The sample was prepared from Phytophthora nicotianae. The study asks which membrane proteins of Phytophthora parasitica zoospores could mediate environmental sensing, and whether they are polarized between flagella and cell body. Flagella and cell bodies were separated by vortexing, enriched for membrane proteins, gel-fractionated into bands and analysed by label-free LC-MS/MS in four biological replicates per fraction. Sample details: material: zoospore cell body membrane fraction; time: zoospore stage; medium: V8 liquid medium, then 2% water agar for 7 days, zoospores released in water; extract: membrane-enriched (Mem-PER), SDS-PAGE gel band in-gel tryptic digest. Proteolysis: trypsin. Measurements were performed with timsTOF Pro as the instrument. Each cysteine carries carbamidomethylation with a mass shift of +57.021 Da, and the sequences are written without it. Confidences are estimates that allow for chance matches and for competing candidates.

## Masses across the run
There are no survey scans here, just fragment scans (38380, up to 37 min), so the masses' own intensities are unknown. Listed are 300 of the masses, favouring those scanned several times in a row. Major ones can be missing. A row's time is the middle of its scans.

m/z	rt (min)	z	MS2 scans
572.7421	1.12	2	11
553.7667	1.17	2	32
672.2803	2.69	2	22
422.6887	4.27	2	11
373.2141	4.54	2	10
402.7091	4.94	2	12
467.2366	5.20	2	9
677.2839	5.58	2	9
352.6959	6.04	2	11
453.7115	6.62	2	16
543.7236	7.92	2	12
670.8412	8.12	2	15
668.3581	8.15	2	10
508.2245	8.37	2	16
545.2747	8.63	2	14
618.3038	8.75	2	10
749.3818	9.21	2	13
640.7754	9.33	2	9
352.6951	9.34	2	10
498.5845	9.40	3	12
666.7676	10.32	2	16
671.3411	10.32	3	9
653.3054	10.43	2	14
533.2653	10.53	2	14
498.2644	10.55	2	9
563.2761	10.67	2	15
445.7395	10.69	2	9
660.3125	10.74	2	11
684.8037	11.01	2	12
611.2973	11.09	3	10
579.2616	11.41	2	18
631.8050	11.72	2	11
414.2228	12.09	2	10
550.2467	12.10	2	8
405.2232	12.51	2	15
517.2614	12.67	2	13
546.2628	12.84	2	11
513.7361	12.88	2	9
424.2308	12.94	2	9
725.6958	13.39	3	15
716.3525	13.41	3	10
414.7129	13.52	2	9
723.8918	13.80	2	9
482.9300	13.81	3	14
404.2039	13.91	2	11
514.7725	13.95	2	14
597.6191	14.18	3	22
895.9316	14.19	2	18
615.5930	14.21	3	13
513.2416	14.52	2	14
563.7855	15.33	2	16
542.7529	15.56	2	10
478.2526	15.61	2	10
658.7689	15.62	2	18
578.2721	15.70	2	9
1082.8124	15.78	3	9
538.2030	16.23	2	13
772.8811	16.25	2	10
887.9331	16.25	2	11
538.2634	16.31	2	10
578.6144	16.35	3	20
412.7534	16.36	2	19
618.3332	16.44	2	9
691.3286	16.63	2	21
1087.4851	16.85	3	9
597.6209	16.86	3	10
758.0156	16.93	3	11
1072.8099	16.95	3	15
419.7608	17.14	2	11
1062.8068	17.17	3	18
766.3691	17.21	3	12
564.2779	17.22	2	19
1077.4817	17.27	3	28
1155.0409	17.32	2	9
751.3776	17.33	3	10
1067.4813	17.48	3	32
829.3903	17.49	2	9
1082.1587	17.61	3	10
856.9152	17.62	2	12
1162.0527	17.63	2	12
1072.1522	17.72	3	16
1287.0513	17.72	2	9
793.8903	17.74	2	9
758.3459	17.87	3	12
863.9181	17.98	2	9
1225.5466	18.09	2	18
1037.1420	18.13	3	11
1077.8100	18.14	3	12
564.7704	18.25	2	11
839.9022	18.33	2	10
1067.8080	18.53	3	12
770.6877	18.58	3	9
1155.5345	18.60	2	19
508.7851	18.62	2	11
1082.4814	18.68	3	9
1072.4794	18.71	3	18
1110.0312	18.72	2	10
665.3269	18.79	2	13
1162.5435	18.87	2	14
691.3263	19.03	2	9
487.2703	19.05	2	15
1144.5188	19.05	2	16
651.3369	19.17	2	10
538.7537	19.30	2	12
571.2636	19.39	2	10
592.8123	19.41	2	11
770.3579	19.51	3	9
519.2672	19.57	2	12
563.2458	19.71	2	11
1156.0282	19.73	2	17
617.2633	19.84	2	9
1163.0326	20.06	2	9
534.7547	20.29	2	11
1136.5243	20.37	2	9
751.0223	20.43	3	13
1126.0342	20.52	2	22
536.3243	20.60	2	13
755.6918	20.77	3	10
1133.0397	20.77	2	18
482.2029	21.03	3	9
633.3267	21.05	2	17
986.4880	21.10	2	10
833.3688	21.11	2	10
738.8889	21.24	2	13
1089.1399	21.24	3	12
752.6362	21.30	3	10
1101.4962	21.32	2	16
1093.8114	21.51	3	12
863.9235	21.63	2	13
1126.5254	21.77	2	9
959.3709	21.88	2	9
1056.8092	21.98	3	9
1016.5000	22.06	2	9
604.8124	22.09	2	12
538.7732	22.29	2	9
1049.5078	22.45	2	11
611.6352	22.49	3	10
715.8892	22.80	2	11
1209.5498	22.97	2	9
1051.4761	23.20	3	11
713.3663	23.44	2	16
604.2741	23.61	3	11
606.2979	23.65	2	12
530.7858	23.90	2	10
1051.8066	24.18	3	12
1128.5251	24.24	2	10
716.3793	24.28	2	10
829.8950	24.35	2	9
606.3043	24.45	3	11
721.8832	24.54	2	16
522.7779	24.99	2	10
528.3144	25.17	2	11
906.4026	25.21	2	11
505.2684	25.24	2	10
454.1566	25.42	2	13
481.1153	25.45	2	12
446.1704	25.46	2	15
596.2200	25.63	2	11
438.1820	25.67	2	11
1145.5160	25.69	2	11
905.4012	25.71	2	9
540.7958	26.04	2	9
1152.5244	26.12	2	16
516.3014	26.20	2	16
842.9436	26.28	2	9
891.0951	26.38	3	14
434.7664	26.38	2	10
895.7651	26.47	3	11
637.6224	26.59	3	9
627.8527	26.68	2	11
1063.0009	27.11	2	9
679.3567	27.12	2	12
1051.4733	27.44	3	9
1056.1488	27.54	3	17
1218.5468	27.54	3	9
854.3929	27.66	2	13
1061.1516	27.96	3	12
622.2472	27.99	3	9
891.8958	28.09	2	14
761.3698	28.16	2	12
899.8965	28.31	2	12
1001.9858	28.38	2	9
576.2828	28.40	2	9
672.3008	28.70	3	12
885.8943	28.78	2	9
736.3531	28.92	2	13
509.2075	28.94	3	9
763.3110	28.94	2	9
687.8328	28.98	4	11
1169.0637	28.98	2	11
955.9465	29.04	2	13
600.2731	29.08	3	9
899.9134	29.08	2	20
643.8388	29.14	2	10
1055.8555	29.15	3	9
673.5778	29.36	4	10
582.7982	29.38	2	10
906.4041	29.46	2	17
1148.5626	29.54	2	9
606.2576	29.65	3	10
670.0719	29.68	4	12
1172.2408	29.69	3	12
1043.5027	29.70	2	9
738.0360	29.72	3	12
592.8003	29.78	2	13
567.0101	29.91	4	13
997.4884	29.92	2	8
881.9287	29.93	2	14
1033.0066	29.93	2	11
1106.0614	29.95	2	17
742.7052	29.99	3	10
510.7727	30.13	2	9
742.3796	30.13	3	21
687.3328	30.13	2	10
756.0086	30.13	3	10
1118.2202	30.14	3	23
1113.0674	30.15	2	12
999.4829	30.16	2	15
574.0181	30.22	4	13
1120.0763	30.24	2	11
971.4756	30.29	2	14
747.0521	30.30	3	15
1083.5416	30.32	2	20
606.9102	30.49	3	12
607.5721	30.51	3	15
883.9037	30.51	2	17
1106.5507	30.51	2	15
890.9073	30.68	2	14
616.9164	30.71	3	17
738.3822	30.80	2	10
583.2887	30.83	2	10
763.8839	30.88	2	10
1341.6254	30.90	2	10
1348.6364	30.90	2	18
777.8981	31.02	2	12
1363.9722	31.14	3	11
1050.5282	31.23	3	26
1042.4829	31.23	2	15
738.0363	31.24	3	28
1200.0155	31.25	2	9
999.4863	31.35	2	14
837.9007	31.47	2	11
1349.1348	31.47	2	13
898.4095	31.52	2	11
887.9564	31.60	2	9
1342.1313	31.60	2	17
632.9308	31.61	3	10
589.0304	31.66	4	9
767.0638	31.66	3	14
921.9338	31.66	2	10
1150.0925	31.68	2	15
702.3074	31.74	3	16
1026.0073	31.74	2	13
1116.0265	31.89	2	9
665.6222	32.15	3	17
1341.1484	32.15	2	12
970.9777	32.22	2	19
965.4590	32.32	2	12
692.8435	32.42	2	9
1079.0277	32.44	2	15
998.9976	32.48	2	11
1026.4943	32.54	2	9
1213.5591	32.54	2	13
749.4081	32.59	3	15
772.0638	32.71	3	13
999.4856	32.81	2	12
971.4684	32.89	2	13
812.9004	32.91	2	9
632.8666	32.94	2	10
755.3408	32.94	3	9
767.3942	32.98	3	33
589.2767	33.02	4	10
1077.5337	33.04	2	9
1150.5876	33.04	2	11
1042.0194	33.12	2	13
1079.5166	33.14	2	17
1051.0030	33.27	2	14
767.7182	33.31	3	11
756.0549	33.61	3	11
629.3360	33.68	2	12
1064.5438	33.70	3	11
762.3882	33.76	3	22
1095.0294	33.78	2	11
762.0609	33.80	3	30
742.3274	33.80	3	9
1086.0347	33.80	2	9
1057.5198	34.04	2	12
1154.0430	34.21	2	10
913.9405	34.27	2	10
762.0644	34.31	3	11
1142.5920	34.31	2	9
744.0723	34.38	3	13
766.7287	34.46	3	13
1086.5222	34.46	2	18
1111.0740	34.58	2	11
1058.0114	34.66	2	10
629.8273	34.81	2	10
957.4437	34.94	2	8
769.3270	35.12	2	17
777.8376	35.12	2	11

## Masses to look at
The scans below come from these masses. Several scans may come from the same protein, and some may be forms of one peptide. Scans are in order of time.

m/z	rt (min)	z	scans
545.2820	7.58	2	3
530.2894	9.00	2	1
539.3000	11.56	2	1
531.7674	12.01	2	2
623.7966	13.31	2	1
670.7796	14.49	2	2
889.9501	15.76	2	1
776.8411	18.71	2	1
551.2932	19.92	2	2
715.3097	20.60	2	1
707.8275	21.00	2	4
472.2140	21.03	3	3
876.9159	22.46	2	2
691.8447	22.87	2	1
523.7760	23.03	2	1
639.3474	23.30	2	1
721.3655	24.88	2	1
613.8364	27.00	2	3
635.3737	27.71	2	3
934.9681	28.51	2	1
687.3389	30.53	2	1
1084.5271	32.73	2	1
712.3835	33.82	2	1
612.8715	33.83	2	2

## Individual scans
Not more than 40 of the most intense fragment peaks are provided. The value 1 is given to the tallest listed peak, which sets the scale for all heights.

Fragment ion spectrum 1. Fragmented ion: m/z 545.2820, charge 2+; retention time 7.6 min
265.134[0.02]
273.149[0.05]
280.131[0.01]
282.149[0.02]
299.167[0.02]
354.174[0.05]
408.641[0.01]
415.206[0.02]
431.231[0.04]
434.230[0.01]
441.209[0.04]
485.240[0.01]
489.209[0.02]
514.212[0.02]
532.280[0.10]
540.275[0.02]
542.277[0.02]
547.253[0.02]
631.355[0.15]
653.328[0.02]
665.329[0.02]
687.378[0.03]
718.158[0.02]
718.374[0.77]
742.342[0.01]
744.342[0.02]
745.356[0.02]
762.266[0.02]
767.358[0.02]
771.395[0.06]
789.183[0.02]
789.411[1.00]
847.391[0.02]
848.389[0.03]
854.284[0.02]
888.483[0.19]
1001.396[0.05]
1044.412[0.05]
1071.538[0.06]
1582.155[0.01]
Proposed sequence: GGSVASVDAAQK [90%]
Protein: Peptidase S74 domain-containing protein (L914_09304, W2NDE0)
Peak labels: b5-H2O at 354.174; b6-H2O at 441.209; y5 at 532.280; b7-H2O at 540.275; y7 at 718.374; b9 at 744.342; y8-H2O at 771.395; y8 at 789.411; y9 at 888.483

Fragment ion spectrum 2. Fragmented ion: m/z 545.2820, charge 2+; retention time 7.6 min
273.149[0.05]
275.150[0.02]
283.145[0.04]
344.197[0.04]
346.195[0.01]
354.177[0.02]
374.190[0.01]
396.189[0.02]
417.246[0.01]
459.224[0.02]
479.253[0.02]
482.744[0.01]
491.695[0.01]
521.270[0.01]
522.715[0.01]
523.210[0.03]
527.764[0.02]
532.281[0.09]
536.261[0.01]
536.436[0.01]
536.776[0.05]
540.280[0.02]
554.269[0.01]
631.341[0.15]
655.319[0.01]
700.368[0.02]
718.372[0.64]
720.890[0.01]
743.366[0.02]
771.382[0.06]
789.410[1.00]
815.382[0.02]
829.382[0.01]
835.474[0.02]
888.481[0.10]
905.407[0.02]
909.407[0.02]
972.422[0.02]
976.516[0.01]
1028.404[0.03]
The same precursor as scan 1 and at about the same time. The peaks in common include scan 1's y7, y8 and y9.
Proposed sequence: GGSVASVDAAQK [99%]
Protein: Peptidase S74 domain-containing protein (L914_09304, W2NDE0)
Peak labels: b4-H2O at 283.145; b5-H2O at 354.177; y4 at 417.246; b6 at 459.224; y10-H2O(2+) at 479.253; b7-H2O at 540.280; y6 at 631.341; y7-H2O at 700.368; y7 at 718.372; y8 at 789.410; b10 at 815.382; y9 at 888.481

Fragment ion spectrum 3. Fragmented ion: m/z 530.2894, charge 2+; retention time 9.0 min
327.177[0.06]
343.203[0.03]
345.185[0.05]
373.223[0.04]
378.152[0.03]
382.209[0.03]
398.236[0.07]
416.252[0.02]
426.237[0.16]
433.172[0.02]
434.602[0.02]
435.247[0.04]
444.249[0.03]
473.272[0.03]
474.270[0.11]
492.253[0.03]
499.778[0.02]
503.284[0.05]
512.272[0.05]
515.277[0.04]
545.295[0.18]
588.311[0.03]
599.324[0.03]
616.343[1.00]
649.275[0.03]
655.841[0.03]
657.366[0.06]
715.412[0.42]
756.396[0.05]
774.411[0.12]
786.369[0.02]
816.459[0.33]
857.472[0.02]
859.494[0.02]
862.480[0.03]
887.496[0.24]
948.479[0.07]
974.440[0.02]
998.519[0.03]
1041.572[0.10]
Proposed sequence: ATATVAATPTR [99%]
Protein: Uncharacterized protein (L914_01348, W2P3P9)
Peak labels: y3 at 373.223; a5 at 416.252; b5-H2O at 426.237; y9-H2O(2+) at 435.247; b5 at 444.249; y4 at 474.270; b6 at 515.277; y5 at 545.295; y6-NH3 at 599.324; y6 at 616.343; y7 at 715.412; y8 at 816.459; y9 at 887.496

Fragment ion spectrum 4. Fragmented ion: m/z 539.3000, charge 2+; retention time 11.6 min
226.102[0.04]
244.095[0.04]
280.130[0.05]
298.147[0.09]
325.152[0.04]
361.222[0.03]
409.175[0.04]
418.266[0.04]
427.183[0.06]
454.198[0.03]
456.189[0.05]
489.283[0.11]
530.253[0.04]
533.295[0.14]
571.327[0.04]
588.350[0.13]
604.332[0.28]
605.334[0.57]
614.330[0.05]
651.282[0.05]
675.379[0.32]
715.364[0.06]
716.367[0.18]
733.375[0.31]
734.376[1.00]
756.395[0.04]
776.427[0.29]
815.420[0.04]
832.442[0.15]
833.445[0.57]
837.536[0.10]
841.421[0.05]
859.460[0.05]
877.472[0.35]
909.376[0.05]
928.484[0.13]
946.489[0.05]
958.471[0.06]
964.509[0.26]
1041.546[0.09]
Proposed sequence: LSTTSVQSVR [99%]
Protein: Peptidase S74 domain-containing protein (L914_09304, W2NDE0)
Peak labels: y3 at 361.222; y4 at 489.283; y5-NH3 at 571.327; y5 at 588.350; y6 at 675.379; y7 at 776.427; y8-H2O at 859.460; y8 at 877.472; y9-H2O at 946.489; y9 at 964.509
Probably mixed in: ENVEADTGLK, 2+, precursor 538.27. Ions: b2 at 244.095; y4 at 418.266; y5 at 533.295; y6 at 604.332; y7 at 733.375; y8 at 832.442

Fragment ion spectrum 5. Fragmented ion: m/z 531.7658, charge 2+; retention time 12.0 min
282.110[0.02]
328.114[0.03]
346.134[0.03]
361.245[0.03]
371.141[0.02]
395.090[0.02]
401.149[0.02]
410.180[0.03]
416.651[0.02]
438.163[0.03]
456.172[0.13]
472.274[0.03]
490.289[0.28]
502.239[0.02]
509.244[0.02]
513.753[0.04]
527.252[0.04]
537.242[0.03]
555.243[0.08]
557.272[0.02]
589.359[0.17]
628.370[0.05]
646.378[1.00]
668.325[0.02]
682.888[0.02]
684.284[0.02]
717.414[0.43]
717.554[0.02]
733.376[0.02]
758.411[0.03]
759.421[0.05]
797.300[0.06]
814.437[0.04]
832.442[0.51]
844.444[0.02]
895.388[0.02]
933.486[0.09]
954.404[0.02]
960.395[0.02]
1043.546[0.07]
Proposed sequence: ETDAGVETLK [99%]
Protein: Electron transfer flavoprotein alpha/beta-subunit N-terminal domain-containing protein (L914_00559, W2P937)
Peak labels: b3-H2O at 328.114; y3 at 361.245; b5-H2O at 456.172; y4-H2O at 472.274; y4 at 490.289; b6-H2O at 555.243; y5 at 589.359; y6-H2O at 628.370; y6 at 646.378; b7-H2O at 684.284; y7 at 717.414; y8-H2O at 814.437; y8 at 832.442; y9 at 933.486

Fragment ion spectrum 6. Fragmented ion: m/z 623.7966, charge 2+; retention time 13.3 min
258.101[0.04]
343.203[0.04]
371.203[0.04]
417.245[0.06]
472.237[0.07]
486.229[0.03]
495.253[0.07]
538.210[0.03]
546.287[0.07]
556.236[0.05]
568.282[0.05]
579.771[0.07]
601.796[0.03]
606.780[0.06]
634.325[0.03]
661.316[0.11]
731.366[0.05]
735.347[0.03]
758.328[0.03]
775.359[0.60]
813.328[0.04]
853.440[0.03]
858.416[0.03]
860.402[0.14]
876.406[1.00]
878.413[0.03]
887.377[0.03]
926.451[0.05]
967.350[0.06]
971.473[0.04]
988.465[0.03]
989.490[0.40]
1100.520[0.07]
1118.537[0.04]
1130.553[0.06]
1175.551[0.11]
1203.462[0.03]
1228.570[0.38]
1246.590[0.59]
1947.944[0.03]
Proposed sequence: AGELTNDEIER [99%]
Protein: 40S ribosomal protein S18 (AM587_10004270, A0A0W8BZL3)
Peak labels: y3 at 417.245; b5 at 472.237; y8(2+) at 495.253; y4 at 546.287; y10-NH3(2+) at 579.771; y5 at 661.316; y6-NH3 at 758.328; y6 at 775.359; b8-NH3 at 813.328; y7 at 876.406; y8-H2O at 971.473; y8 at 989.490; y9-H2O at 1100.520; y9 at 1118.537; y10 at 1175.551; p at 1246.590

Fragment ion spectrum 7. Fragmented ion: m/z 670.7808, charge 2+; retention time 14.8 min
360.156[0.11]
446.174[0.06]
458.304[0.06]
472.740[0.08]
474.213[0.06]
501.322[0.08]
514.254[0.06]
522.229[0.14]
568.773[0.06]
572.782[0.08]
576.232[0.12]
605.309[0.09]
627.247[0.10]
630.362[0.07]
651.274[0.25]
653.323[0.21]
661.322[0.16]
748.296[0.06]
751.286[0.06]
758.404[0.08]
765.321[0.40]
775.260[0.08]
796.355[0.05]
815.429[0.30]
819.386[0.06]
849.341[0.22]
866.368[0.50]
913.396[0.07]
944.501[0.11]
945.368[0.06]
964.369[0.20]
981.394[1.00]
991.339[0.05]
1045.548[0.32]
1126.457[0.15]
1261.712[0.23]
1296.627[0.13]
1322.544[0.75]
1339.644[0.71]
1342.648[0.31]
Proposed sequence: not identified

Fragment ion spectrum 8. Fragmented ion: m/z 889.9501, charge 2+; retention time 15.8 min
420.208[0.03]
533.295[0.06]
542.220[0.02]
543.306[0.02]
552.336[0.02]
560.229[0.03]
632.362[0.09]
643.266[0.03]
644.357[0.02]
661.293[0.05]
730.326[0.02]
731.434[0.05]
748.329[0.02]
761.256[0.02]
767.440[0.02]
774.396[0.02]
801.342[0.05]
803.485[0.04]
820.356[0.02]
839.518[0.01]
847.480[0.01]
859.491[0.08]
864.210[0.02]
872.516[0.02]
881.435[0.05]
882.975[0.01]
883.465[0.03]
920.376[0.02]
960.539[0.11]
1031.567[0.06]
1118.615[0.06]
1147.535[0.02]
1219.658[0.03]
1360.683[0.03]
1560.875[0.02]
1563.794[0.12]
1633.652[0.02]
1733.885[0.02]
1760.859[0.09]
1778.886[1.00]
Proposed sequence: SQQSETSATGAVVIESGK [99%]
Protein: Peptidase S74 domain-containing protein (L914_09304, W2NDE0)
Peak labels: y4 at 420.208; y5 at 533.295; b5-H2O at 542.220; b5 at 560.229; y6 at 632.362; b6-H2O at 643.266; y7 at 731.434; b8-H2O at 801.342; y9 at 859.491; p-NH3(2+) at 881.435; y10 at 960.539; y11 at 1031.567; y12 at 1118.615; b12 at 1147.535; y13 at 1219.658; y16 at 1563.794; p at 1778.886

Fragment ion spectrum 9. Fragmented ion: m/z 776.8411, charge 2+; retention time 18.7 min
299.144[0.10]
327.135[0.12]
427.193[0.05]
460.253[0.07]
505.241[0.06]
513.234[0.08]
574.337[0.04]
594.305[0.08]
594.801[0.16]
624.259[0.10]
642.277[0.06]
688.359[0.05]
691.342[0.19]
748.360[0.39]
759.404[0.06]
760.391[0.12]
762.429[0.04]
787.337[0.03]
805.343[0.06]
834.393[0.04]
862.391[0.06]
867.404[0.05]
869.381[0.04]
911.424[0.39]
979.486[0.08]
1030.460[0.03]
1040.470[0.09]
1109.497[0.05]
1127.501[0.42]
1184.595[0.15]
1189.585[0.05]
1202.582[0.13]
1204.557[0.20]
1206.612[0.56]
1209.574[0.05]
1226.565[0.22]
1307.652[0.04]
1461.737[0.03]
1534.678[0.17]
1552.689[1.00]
Proposed sequence: YYVSEYGSVSGADR [90%]
Protein: cathepsin X (L914_18263, W2I481)
Peak labels: a2 at 299.144; b2 at 327.135; y5 at 505.241; b4 at 513.234; b5-H2O at 624.259; b5 at 642.277; y7 at 691.342; y8 at 748.360; b6-H2O at 787.337; b6 at 805.343; y9 at 911.424; b9-H2O at 1030.460; y10 at 1040.470; y11-H2O at 1109.497; y11 at 1127.501; y12 at 1226.565; p at 1552.689

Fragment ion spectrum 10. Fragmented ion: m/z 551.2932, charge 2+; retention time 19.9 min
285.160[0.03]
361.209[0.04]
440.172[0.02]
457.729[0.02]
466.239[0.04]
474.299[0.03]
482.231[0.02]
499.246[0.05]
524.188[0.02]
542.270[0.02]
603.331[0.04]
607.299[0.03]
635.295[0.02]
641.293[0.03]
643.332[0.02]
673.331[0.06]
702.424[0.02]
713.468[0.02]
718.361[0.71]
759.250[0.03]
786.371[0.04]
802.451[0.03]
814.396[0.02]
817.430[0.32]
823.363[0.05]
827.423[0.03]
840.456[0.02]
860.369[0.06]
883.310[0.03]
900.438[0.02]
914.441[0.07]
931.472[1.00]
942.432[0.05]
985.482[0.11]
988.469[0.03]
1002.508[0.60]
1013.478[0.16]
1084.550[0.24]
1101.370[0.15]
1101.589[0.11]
Proposed sequence: VANVDELVDK [99%]
Protein: Electron transfer flavoprotein alpha/beta-subunit N-terminal domain-containing protein (L914_00559, W2P937)
Peak labels: b3 at 285.160; y3 at 361.209; y8-NH3(2+) at 457.729; y8(2+) at 466.239; y4 at 474.299; b5-NH3 at 482.231; b5 at 499.246; y5 at 603.331; y6 at 718.361; y7 at 817.430; b8 at 840.456; y8-NH3 at 914.441; y8 at 931.472; y9-NH3 at 985.482; y9 at 1002.508

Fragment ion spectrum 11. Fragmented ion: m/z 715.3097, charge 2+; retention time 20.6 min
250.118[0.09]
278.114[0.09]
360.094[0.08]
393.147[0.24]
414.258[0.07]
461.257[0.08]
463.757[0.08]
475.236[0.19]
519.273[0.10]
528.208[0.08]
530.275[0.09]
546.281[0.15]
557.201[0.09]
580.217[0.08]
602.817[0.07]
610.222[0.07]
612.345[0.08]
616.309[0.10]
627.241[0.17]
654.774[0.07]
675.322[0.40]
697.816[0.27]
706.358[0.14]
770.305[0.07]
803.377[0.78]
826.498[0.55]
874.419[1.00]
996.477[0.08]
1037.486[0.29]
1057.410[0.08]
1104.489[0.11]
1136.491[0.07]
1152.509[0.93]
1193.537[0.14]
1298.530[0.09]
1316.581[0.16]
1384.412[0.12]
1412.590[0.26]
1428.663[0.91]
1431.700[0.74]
Proposed sequence: NYDYAQEAWNR [99%]
Protein: Dynein assembly factor 1 (AM587_10010530, A0A0W8BZ75)
Peak labels: a2 at 250.118; b2 at 278.114; b3 at 393.147; y3 at 475.236; y4 at 546.281; b5-NH3 at 610.222; b5 at 627.241; y5 at 675.322; y6 at 803.377; y7 at 874.419; y8 at 1037.486; y9 at 1152.509; y10-NH3 at 1298.530

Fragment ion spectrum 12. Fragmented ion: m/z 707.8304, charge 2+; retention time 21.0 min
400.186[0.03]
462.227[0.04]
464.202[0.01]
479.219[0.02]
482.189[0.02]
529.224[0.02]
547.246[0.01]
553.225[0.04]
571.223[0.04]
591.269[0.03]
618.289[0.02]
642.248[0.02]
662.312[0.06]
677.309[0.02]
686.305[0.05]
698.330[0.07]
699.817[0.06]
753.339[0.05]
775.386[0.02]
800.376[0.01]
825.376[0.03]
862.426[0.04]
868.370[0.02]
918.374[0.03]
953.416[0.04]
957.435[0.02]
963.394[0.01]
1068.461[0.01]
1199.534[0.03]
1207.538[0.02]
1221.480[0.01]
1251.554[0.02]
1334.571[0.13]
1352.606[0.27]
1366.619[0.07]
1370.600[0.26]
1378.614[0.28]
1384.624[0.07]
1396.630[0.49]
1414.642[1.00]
Proposed sequence: QSLEASLAETEGR and an aluminium ion in place of three protons (+23.958 Da), position not fixed by the fragments [40%]
Peak labels: y4 at 462.227; b4 at 482.189; b5 at 553.225; y5 at 591.269; y6 at 662.312; b7 at 753.339; y7 at 775.386; y8 at 862.426; b9 at 953.416; y10-H2O at 1068.461; y11 at 1199.534; p at 1414.642

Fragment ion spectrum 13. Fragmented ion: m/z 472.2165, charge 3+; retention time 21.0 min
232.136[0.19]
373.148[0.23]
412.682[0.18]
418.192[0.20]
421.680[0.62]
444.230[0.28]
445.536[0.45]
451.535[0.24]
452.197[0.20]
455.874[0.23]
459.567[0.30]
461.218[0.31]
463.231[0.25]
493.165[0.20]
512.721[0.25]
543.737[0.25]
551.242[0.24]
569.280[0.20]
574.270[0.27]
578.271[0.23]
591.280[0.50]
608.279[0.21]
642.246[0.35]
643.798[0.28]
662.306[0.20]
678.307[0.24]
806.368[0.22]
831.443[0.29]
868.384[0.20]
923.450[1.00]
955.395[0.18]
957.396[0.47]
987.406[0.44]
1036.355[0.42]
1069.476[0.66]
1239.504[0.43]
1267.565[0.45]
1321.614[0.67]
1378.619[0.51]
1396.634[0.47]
Proposed sequence: QSLEASLAETEGR with an aluminium ion in place of three protons (+23.958 Da) (unlocalised) [40%]
Peak labels: y2 at 232.136; y10(2+) at 543.737; y5 at 591.280; y12(2+) at 643.798; y6 at 662.306; b8-H2O at 806.368

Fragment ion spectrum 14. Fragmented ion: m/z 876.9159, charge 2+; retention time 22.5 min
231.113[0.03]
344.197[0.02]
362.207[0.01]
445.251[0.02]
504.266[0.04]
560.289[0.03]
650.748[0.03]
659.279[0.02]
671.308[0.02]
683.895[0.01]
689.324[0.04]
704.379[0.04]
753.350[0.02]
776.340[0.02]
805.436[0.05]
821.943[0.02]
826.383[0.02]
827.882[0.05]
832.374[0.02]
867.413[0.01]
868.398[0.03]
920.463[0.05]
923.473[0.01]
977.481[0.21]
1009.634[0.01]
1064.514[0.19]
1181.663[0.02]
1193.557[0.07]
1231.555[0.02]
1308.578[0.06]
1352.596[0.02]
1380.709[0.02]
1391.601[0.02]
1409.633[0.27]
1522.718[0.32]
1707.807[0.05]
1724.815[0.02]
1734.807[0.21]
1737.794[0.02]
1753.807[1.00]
Proposed sequence: none found

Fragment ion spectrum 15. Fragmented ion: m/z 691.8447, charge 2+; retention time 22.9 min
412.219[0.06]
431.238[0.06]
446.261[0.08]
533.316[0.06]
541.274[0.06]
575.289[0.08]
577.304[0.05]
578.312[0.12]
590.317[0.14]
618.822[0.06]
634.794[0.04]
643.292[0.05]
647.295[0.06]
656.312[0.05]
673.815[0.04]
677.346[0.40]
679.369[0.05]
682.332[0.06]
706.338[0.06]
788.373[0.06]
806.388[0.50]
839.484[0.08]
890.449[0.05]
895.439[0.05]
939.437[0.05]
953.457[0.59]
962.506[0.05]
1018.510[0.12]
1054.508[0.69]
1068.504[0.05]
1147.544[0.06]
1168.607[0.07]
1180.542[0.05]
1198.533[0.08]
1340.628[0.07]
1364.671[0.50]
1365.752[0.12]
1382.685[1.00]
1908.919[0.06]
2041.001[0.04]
Proposed sequence: AGSLTFESGTGLDK [90%]
Protein: Peptidase S74 domain-containing protein (L914_09304, W2NDE0)
Peak labels: b5-H2O at 412.219; y11-H2O(2+) at 575.289; b6 at 577.304; y6 at 590.317; y13(2+) at 656.312; y7 at 677.346; b7 at 706.338; y8-H2O at 788.373; y8 at 806.388; y9 at 953.457; y10 at 1054.508; p at 1382.685

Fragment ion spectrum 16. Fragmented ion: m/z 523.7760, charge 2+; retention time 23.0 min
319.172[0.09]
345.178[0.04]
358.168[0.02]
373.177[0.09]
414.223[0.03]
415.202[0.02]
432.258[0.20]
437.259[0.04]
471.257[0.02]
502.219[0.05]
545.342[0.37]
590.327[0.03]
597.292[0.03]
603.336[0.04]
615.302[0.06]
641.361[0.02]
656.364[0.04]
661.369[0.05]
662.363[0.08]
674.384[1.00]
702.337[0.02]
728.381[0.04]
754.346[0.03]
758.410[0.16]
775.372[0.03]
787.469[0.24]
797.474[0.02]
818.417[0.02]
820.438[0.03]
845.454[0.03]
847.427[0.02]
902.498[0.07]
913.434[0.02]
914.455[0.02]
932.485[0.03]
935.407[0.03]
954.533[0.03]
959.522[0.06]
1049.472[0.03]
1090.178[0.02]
Proposed sequence: SGDIELLSGR [99%]
Protein: Peptidase S74 domain-containing protein (L914_09304, W2NDE0)
Peak labels: y3 at 319.172; a4 at 345.178; b4 at 373.177; y4 at 432.258; y9-H2O(2+) at 471.257; b5 at 502.219; y5 at 545.342; b6-H2O at 597.292; b6 at 615.302; y6 at 674.384; b7 at 728.381; y7 at 787.469; y8 at 902.498; y9 at 959.522

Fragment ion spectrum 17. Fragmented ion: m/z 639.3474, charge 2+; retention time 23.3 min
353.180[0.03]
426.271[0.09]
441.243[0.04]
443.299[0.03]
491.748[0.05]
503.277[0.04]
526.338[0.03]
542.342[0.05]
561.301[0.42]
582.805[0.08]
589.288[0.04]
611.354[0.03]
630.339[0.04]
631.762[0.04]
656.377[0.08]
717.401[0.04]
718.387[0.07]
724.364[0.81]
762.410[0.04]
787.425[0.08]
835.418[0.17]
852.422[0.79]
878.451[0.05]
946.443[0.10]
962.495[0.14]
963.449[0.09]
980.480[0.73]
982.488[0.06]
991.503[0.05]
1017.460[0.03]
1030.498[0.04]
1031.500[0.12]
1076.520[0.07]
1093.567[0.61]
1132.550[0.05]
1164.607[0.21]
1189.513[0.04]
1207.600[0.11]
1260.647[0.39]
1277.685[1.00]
Proposed sequence: IALQQYGTDIR [99%]
Protein: Proactivator polypeptide (AM587_10016984, A0A0W8C800)
Peak labels: b4 at 426.271; internal ALQQ at 441.243; y5 at 561.301; y10(2+) at 582.805; p-H2O(2+) at 630.339; b6 at 717.401; y6 at 724.364; y7 at 852.422; y8-NH3 at 963.449; y8 at 980.480; y9 at 1093.567; y10 at 1164.607; p at 1277.685

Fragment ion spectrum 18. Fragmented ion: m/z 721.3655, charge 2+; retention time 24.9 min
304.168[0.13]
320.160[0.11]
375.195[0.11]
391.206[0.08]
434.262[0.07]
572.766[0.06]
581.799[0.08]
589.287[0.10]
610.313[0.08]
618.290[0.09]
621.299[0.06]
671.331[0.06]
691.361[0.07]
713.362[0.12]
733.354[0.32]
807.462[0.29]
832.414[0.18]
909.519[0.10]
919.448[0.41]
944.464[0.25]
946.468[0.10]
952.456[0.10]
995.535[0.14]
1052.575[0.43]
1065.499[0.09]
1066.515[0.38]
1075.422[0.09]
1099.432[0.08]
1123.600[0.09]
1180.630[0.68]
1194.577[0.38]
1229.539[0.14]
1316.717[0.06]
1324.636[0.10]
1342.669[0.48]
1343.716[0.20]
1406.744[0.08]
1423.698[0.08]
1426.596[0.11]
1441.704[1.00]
Proposed sequence: VFGAFSVNAESGQK with an M+1 precursor [99%]
Protein: Peptidase S74 domain-containing protein (L914_09304, W2NDE0)
Peak labels: b3 at 304.168; y12-NH3(2+) at 589.287; y13(2+) at 671.331; y7 at 733.354; y8 at 832.414; y9 at 919.448; y10 at 1066.515; y12 at 1194.577; y13-NH3 at 1324.636

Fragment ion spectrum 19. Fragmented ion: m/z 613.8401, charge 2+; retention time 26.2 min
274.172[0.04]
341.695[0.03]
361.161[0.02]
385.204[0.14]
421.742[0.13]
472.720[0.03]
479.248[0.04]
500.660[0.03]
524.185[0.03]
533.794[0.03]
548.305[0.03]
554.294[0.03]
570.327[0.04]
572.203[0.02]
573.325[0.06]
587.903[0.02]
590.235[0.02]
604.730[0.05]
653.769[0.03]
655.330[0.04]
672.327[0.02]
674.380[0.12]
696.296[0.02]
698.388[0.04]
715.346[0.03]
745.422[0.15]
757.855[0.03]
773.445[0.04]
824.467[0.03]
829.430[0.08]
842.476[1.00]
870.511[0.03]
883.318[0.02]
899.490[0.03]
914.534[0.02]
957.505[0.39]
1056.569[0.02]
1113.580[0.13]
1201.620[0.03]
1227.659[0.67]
Proposed sequence: LGVDPATEGLVR [99%]
Protein: PDZ domain-containing protein C23G3.12c (AM587_10008234, A0A0W8CSV7)
Peak labels: b4 at 385.204; y8(2+) at 421.742; y9(2+) at 479.248; y5 at 573.325; y6 at 674.380; y7 at 745.422; y8-H2O at 824.467; y8 at 842.476; y9 at 957.505; y10 at 1056.569; y11 at 1113.580

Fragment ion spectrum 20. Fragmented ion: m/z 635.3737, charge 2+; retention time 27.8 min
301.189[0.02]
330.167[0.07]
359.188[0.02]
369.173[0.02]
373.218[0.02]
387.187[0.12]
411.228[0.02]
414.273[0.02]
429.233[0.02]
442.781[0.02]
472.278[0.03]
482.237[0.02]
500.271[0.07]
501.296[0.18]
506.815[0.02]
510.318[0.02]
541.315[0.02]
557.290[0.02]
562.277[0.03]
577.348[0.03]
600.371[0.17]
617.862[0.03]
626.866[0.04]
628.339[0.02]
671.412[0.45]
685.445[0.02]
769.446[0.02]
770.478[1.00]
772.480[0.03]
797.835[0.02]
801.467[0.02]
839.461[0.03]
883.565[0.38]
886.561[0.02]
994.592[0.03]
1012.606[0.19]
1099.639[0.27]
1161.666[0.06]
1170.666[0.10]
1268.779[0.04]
Proposed sequence: VASEIVAVSIGPK [99%]
Protein: Electron transfer flavoprotein alpha/beta-subunit N-terminal domain-containing protein (L914_00559, W2P937)
Peak labels: y3 at 301.189; internal SEI at 330.167; b4-H2O at 369.173; b4 at 387.187; y4 at 414.273; internal SEIV at 429.233; a5 at 472.278; b5 at 500.271; y5 at 501.296; y10(2+) at 506.815; y11-H2O(2+) at 541.315; y6 at 600.371; p-NH3(2+) at 626.866; y7 at 671.412; b8 at 769.446; y8 at 770.478; y9 at 883.565; y10-H2O at 994.592; y10 at 1012.606; y11 at 1099.639; y12 at 1170.666

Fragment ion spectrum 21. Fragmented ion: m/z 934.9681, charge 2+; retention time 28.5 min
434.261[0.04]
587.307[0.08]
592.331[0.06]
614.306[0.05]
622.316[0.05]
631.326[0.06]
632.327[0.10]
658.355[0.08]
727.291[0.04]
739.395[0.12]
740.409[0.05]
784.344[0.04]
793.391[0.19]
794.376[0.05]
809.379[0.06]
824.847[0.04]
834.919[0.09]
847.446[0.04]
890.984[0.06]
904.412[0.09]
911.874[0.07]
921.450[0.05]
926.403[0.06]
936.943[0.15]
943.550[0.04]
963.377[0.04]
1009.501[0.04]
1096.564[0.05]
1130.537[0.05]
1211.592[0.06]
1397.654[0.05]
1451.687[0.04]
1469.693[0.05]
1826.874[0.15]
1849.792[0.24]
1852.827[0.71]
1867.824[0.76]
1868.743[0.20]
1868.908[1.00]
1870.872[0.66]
Proposed sequence: TVSIADADSGNVFTGSTVK [90%]
Protein: Uncharacterized protein (AM587_10016765, A0A0W8DVB8)
Peak labels: y4 at 434.261; b6 at 587.307; y6 at 592.331; y7 at 739.395; y11 at 1096.564; b12 at 1130.537; y12 at 1211.592; y14 at 1397.654

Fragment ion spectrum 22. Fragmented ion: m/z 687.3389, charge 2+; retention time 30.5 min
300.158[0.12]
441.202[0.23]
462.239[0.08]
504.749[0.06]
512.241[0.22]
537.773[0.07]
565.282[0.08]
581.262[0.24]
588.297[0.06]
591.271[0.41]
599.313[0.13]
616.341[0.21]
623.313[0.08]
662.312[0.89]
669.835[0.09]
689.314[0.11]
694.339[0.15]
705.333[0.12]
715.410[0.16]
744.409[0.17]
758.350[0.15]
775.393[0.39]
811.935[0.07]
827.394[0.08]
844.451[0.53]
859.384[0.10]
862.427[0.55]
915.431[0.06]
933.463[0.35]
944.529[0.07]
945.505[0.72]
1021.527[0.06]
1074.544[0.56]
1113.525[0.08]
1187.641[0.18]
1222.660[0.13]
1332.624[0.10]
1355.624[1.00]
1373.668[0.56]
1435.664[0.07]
Proposed sequence: Q[Ammonia-loss]SLEASLAETEGR [40%]
Peak labels: b4 at 441.202; y4 at 462.239; b5 at 512.241; b6-H2O at 581.262; y11(2+) at 588.297; y5 at 591.271; y12-NH3(2+) at 623.313; y6 at 662.312; b7-H2O at 694.339; y7 at 775.393; y8 at 862.427; y9 at 933.463

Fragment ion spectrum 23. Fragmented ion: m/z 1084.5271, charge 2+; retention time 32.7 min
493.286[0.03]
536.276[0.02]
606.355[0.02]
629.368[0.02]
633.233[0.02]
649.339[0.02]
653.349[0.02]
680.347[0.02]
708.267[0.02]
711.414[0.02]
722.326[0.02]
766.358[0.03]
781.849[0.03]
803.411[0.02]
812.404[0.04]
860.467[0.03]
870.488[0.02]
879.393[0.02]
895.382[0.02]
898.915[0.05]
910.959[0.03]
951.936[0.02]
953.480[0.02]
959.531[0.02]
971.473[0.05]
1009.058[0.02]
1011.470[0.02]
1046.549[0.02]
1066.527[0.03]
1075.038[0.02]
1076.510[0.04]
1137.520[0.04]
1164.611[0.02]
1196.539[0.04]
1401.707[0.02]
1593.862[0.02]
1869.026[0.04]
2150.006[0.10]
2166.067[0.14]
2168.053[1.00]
Proposed sequence: VYAEADTQQDADALALQFAK [60%]
Protein: Phosphoacetylglucosamine mutase (L914_03026, W2NZU1), if the peptide is right
Peak labels: y4 at 493.286; y5 at 606.355; y18(2+) at 953.480; y9-NH3 at 959.531; y13-NH3 at 1401.707; p at 2168.053

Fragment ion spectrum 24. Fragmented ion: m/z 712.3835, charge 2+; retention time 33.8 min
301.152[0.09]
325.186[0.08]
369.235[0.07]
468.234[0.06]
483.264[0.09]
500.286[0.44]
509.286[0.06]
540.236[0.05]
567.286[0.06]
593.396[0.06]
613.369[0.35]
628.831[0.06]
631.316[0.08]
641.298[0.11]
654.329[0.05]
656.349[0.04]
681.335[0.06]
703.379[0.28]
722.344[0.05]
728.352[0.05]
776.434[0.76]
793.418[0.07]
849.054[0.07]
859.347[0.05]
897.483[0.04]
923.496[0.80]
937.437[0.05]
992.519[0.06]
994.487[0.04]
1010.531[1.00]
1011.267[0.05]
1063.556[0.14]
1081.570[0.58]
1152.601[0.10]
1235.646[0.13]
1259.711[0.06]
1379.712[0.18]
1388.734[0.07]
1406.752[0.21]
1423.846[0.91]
Proposed sequence: IGTAASFYLPLDR [99%]
Protein: PDZ domain-containing protein C23G3.12c (AM587_10008234, A0A0W8CSV7)
Peak labels: internal GTAA at 301.152; b4-H2O at 325.186; b6-H2O at 483.264; y4 at 500.286; y5 at 613.369; p-H2O(2+) at 703.379; y6 at 776.434; y7 at 923.496; y8-H2O at 992.519; y8 at 1010.531; y9-H2O at 1063.556; y9 at 1081.570; y10 at 1152.601; y11-H2O at 1235.646

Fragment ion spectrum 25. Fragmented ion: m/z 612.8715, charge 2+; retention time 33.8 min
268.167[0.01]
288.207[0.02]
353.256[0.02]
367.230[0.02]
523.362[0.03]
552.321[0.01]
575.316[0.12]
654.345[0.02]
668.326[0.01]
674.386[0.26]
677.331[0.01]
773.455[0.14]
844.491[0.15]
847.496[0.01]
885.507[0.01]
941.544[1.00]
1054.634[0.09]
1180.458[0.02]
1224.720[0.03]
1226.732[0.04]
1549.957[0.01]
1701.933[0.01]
Proposed sequence: LGLPAVVTADLR [99%]
Protein: Electron transfer flavoprotein alpha/beta-subunit N-terminal domain-containing protein (L914_00559, W2P937)
Peak labels: internal GLP at 268.167; y2 at 288.207; y5 at 575.316; y6 at 674.386; y7 at 773.455; y8 at 844.491; y9 at 941.544; y10 at 1054.634

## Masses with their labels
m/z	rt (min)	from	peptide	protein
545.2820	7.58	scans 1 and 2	GGSVASVDAAQK	Peptidase S74 domain-containing protein (W2NDE0)
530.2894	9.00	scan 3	ATATVAATPTR	Uncharacterized protein (W2P3P9)
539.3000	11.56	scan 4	LSTTSVQSVR	Peptidase S74 domain-containing protein (W2NDE0)
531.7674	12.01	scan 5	ETDAGVETLK	Electron transfer flavoprotein alpha/beta-subunit N-terminal domain-containing protein (W2P937)
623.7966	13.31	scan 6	AGELTNDEIER	40S ribosomal protein S18 (A0A0W8BZL3)
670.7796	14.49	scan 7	unknown	-
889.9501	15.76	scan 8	SQQSETSATGAVVIESGK	Peptidase S74 domain-containing protein (W2NDE0)
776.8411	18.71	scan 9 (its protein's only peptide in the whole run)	YYVSEYGSVSGADR	cathepsin X (W2I481) (rests on one peptide)
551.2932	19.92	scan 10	VANVDELVDK	Electron transfer flavoprotein alpha/beta-subunit N-terminal domain-containing protein (W2P937)
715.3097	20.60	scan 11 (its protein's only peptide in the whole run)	NYDYAQEAWNR	Dynein assembly factor 1 (A0A0W8BZ75) (rests on one peptide)
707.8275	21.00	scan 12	QSLEASLAETEGR with an aluminium ion in place of three protons (+23.958 Da) (unlocalised) (only a guess)	-
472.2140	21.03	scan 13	QSLEASLAETEGR, carrying an aluminium ion in place of three protons (+23.958 Da) at an undetermined site (only a guess)	-
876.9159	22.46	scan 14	unknown	-
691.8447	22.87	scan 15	AGSLTFESGTGLDK	Peptidase S74 domain-containing protein (W2NDE0)
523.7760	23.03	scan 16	SGDIELLSGR	Peptidase S74 domain-containing protein (W2NDE0)
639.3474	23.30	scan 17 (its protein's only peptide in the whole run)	IALQQYGTDIR	Proactivator polypeptide (A0A0W8C800) (rests on one peptide)
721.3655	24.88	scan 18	VFGAFSVNAESGQK with an M+1 precursor	Peptidase S74 domain-containing protein (W2NDE0)
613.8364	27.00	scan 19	LGVDPATEGLVR	PDZ domain-containing protein C23G3.12c (A0A0W8CSV7)
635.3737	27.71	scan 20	VASEIVAVSIGPK	Electron transfer flavoprotein alpha/beta-subunit N-terminal domain-containing protein (W2P937)
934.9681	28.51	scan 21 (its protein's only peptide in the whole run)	TVSIADADSGNVFTGSTVK	Uncharacterized protein (A0A0W8DVB8) (rests on one peptide)
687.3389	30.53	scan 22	Q[Ammonia-loss]SLEASLAETEGR (only a guess)	-
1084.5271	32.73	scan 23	VYAEADTQQDADALALQFAK (uncertain)	Phosphoacetylglucosamine mutase (W2NZU1), if the peptide is right
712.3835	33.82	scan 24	IGTAASFYLPLDR	PDZ domain-containing protein C23G3.12c (A0A0W8CSV7)
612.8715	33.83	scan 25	LGLPAVVTADLR	Electron transfer flavoprotein alpha/beta-subunit N-terminal domain-containing protein (W2P937)

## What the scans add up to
- Scans 1, 2, 4, 8, 15, 16 and 18: 6 peptides of Peptidase S74 domain-containing protein (L914_09304, W2NDE0). These scans cover residues 3467-3480, 3503-3512, 3514-3537, 3602-3619 and 3733-3744 of its 3765 residues.
- Scans 5, 10, 20 and 25: 4 peptides of Electron transfer flavoprotein alpha/beta-subunit N-terminal domain-containing protein (L914_00559, W2P937). These scans cover residues 91-103, 199-220 and 273-282 of its 290 residues.
- Scans 19 and 24: 2 peptides of PDZ domain-containing protein C23G3.12c (AM587_10008234, A0A0W8CSV7). These scans cover residues 306-318 and 352-363 of its 1124 residues.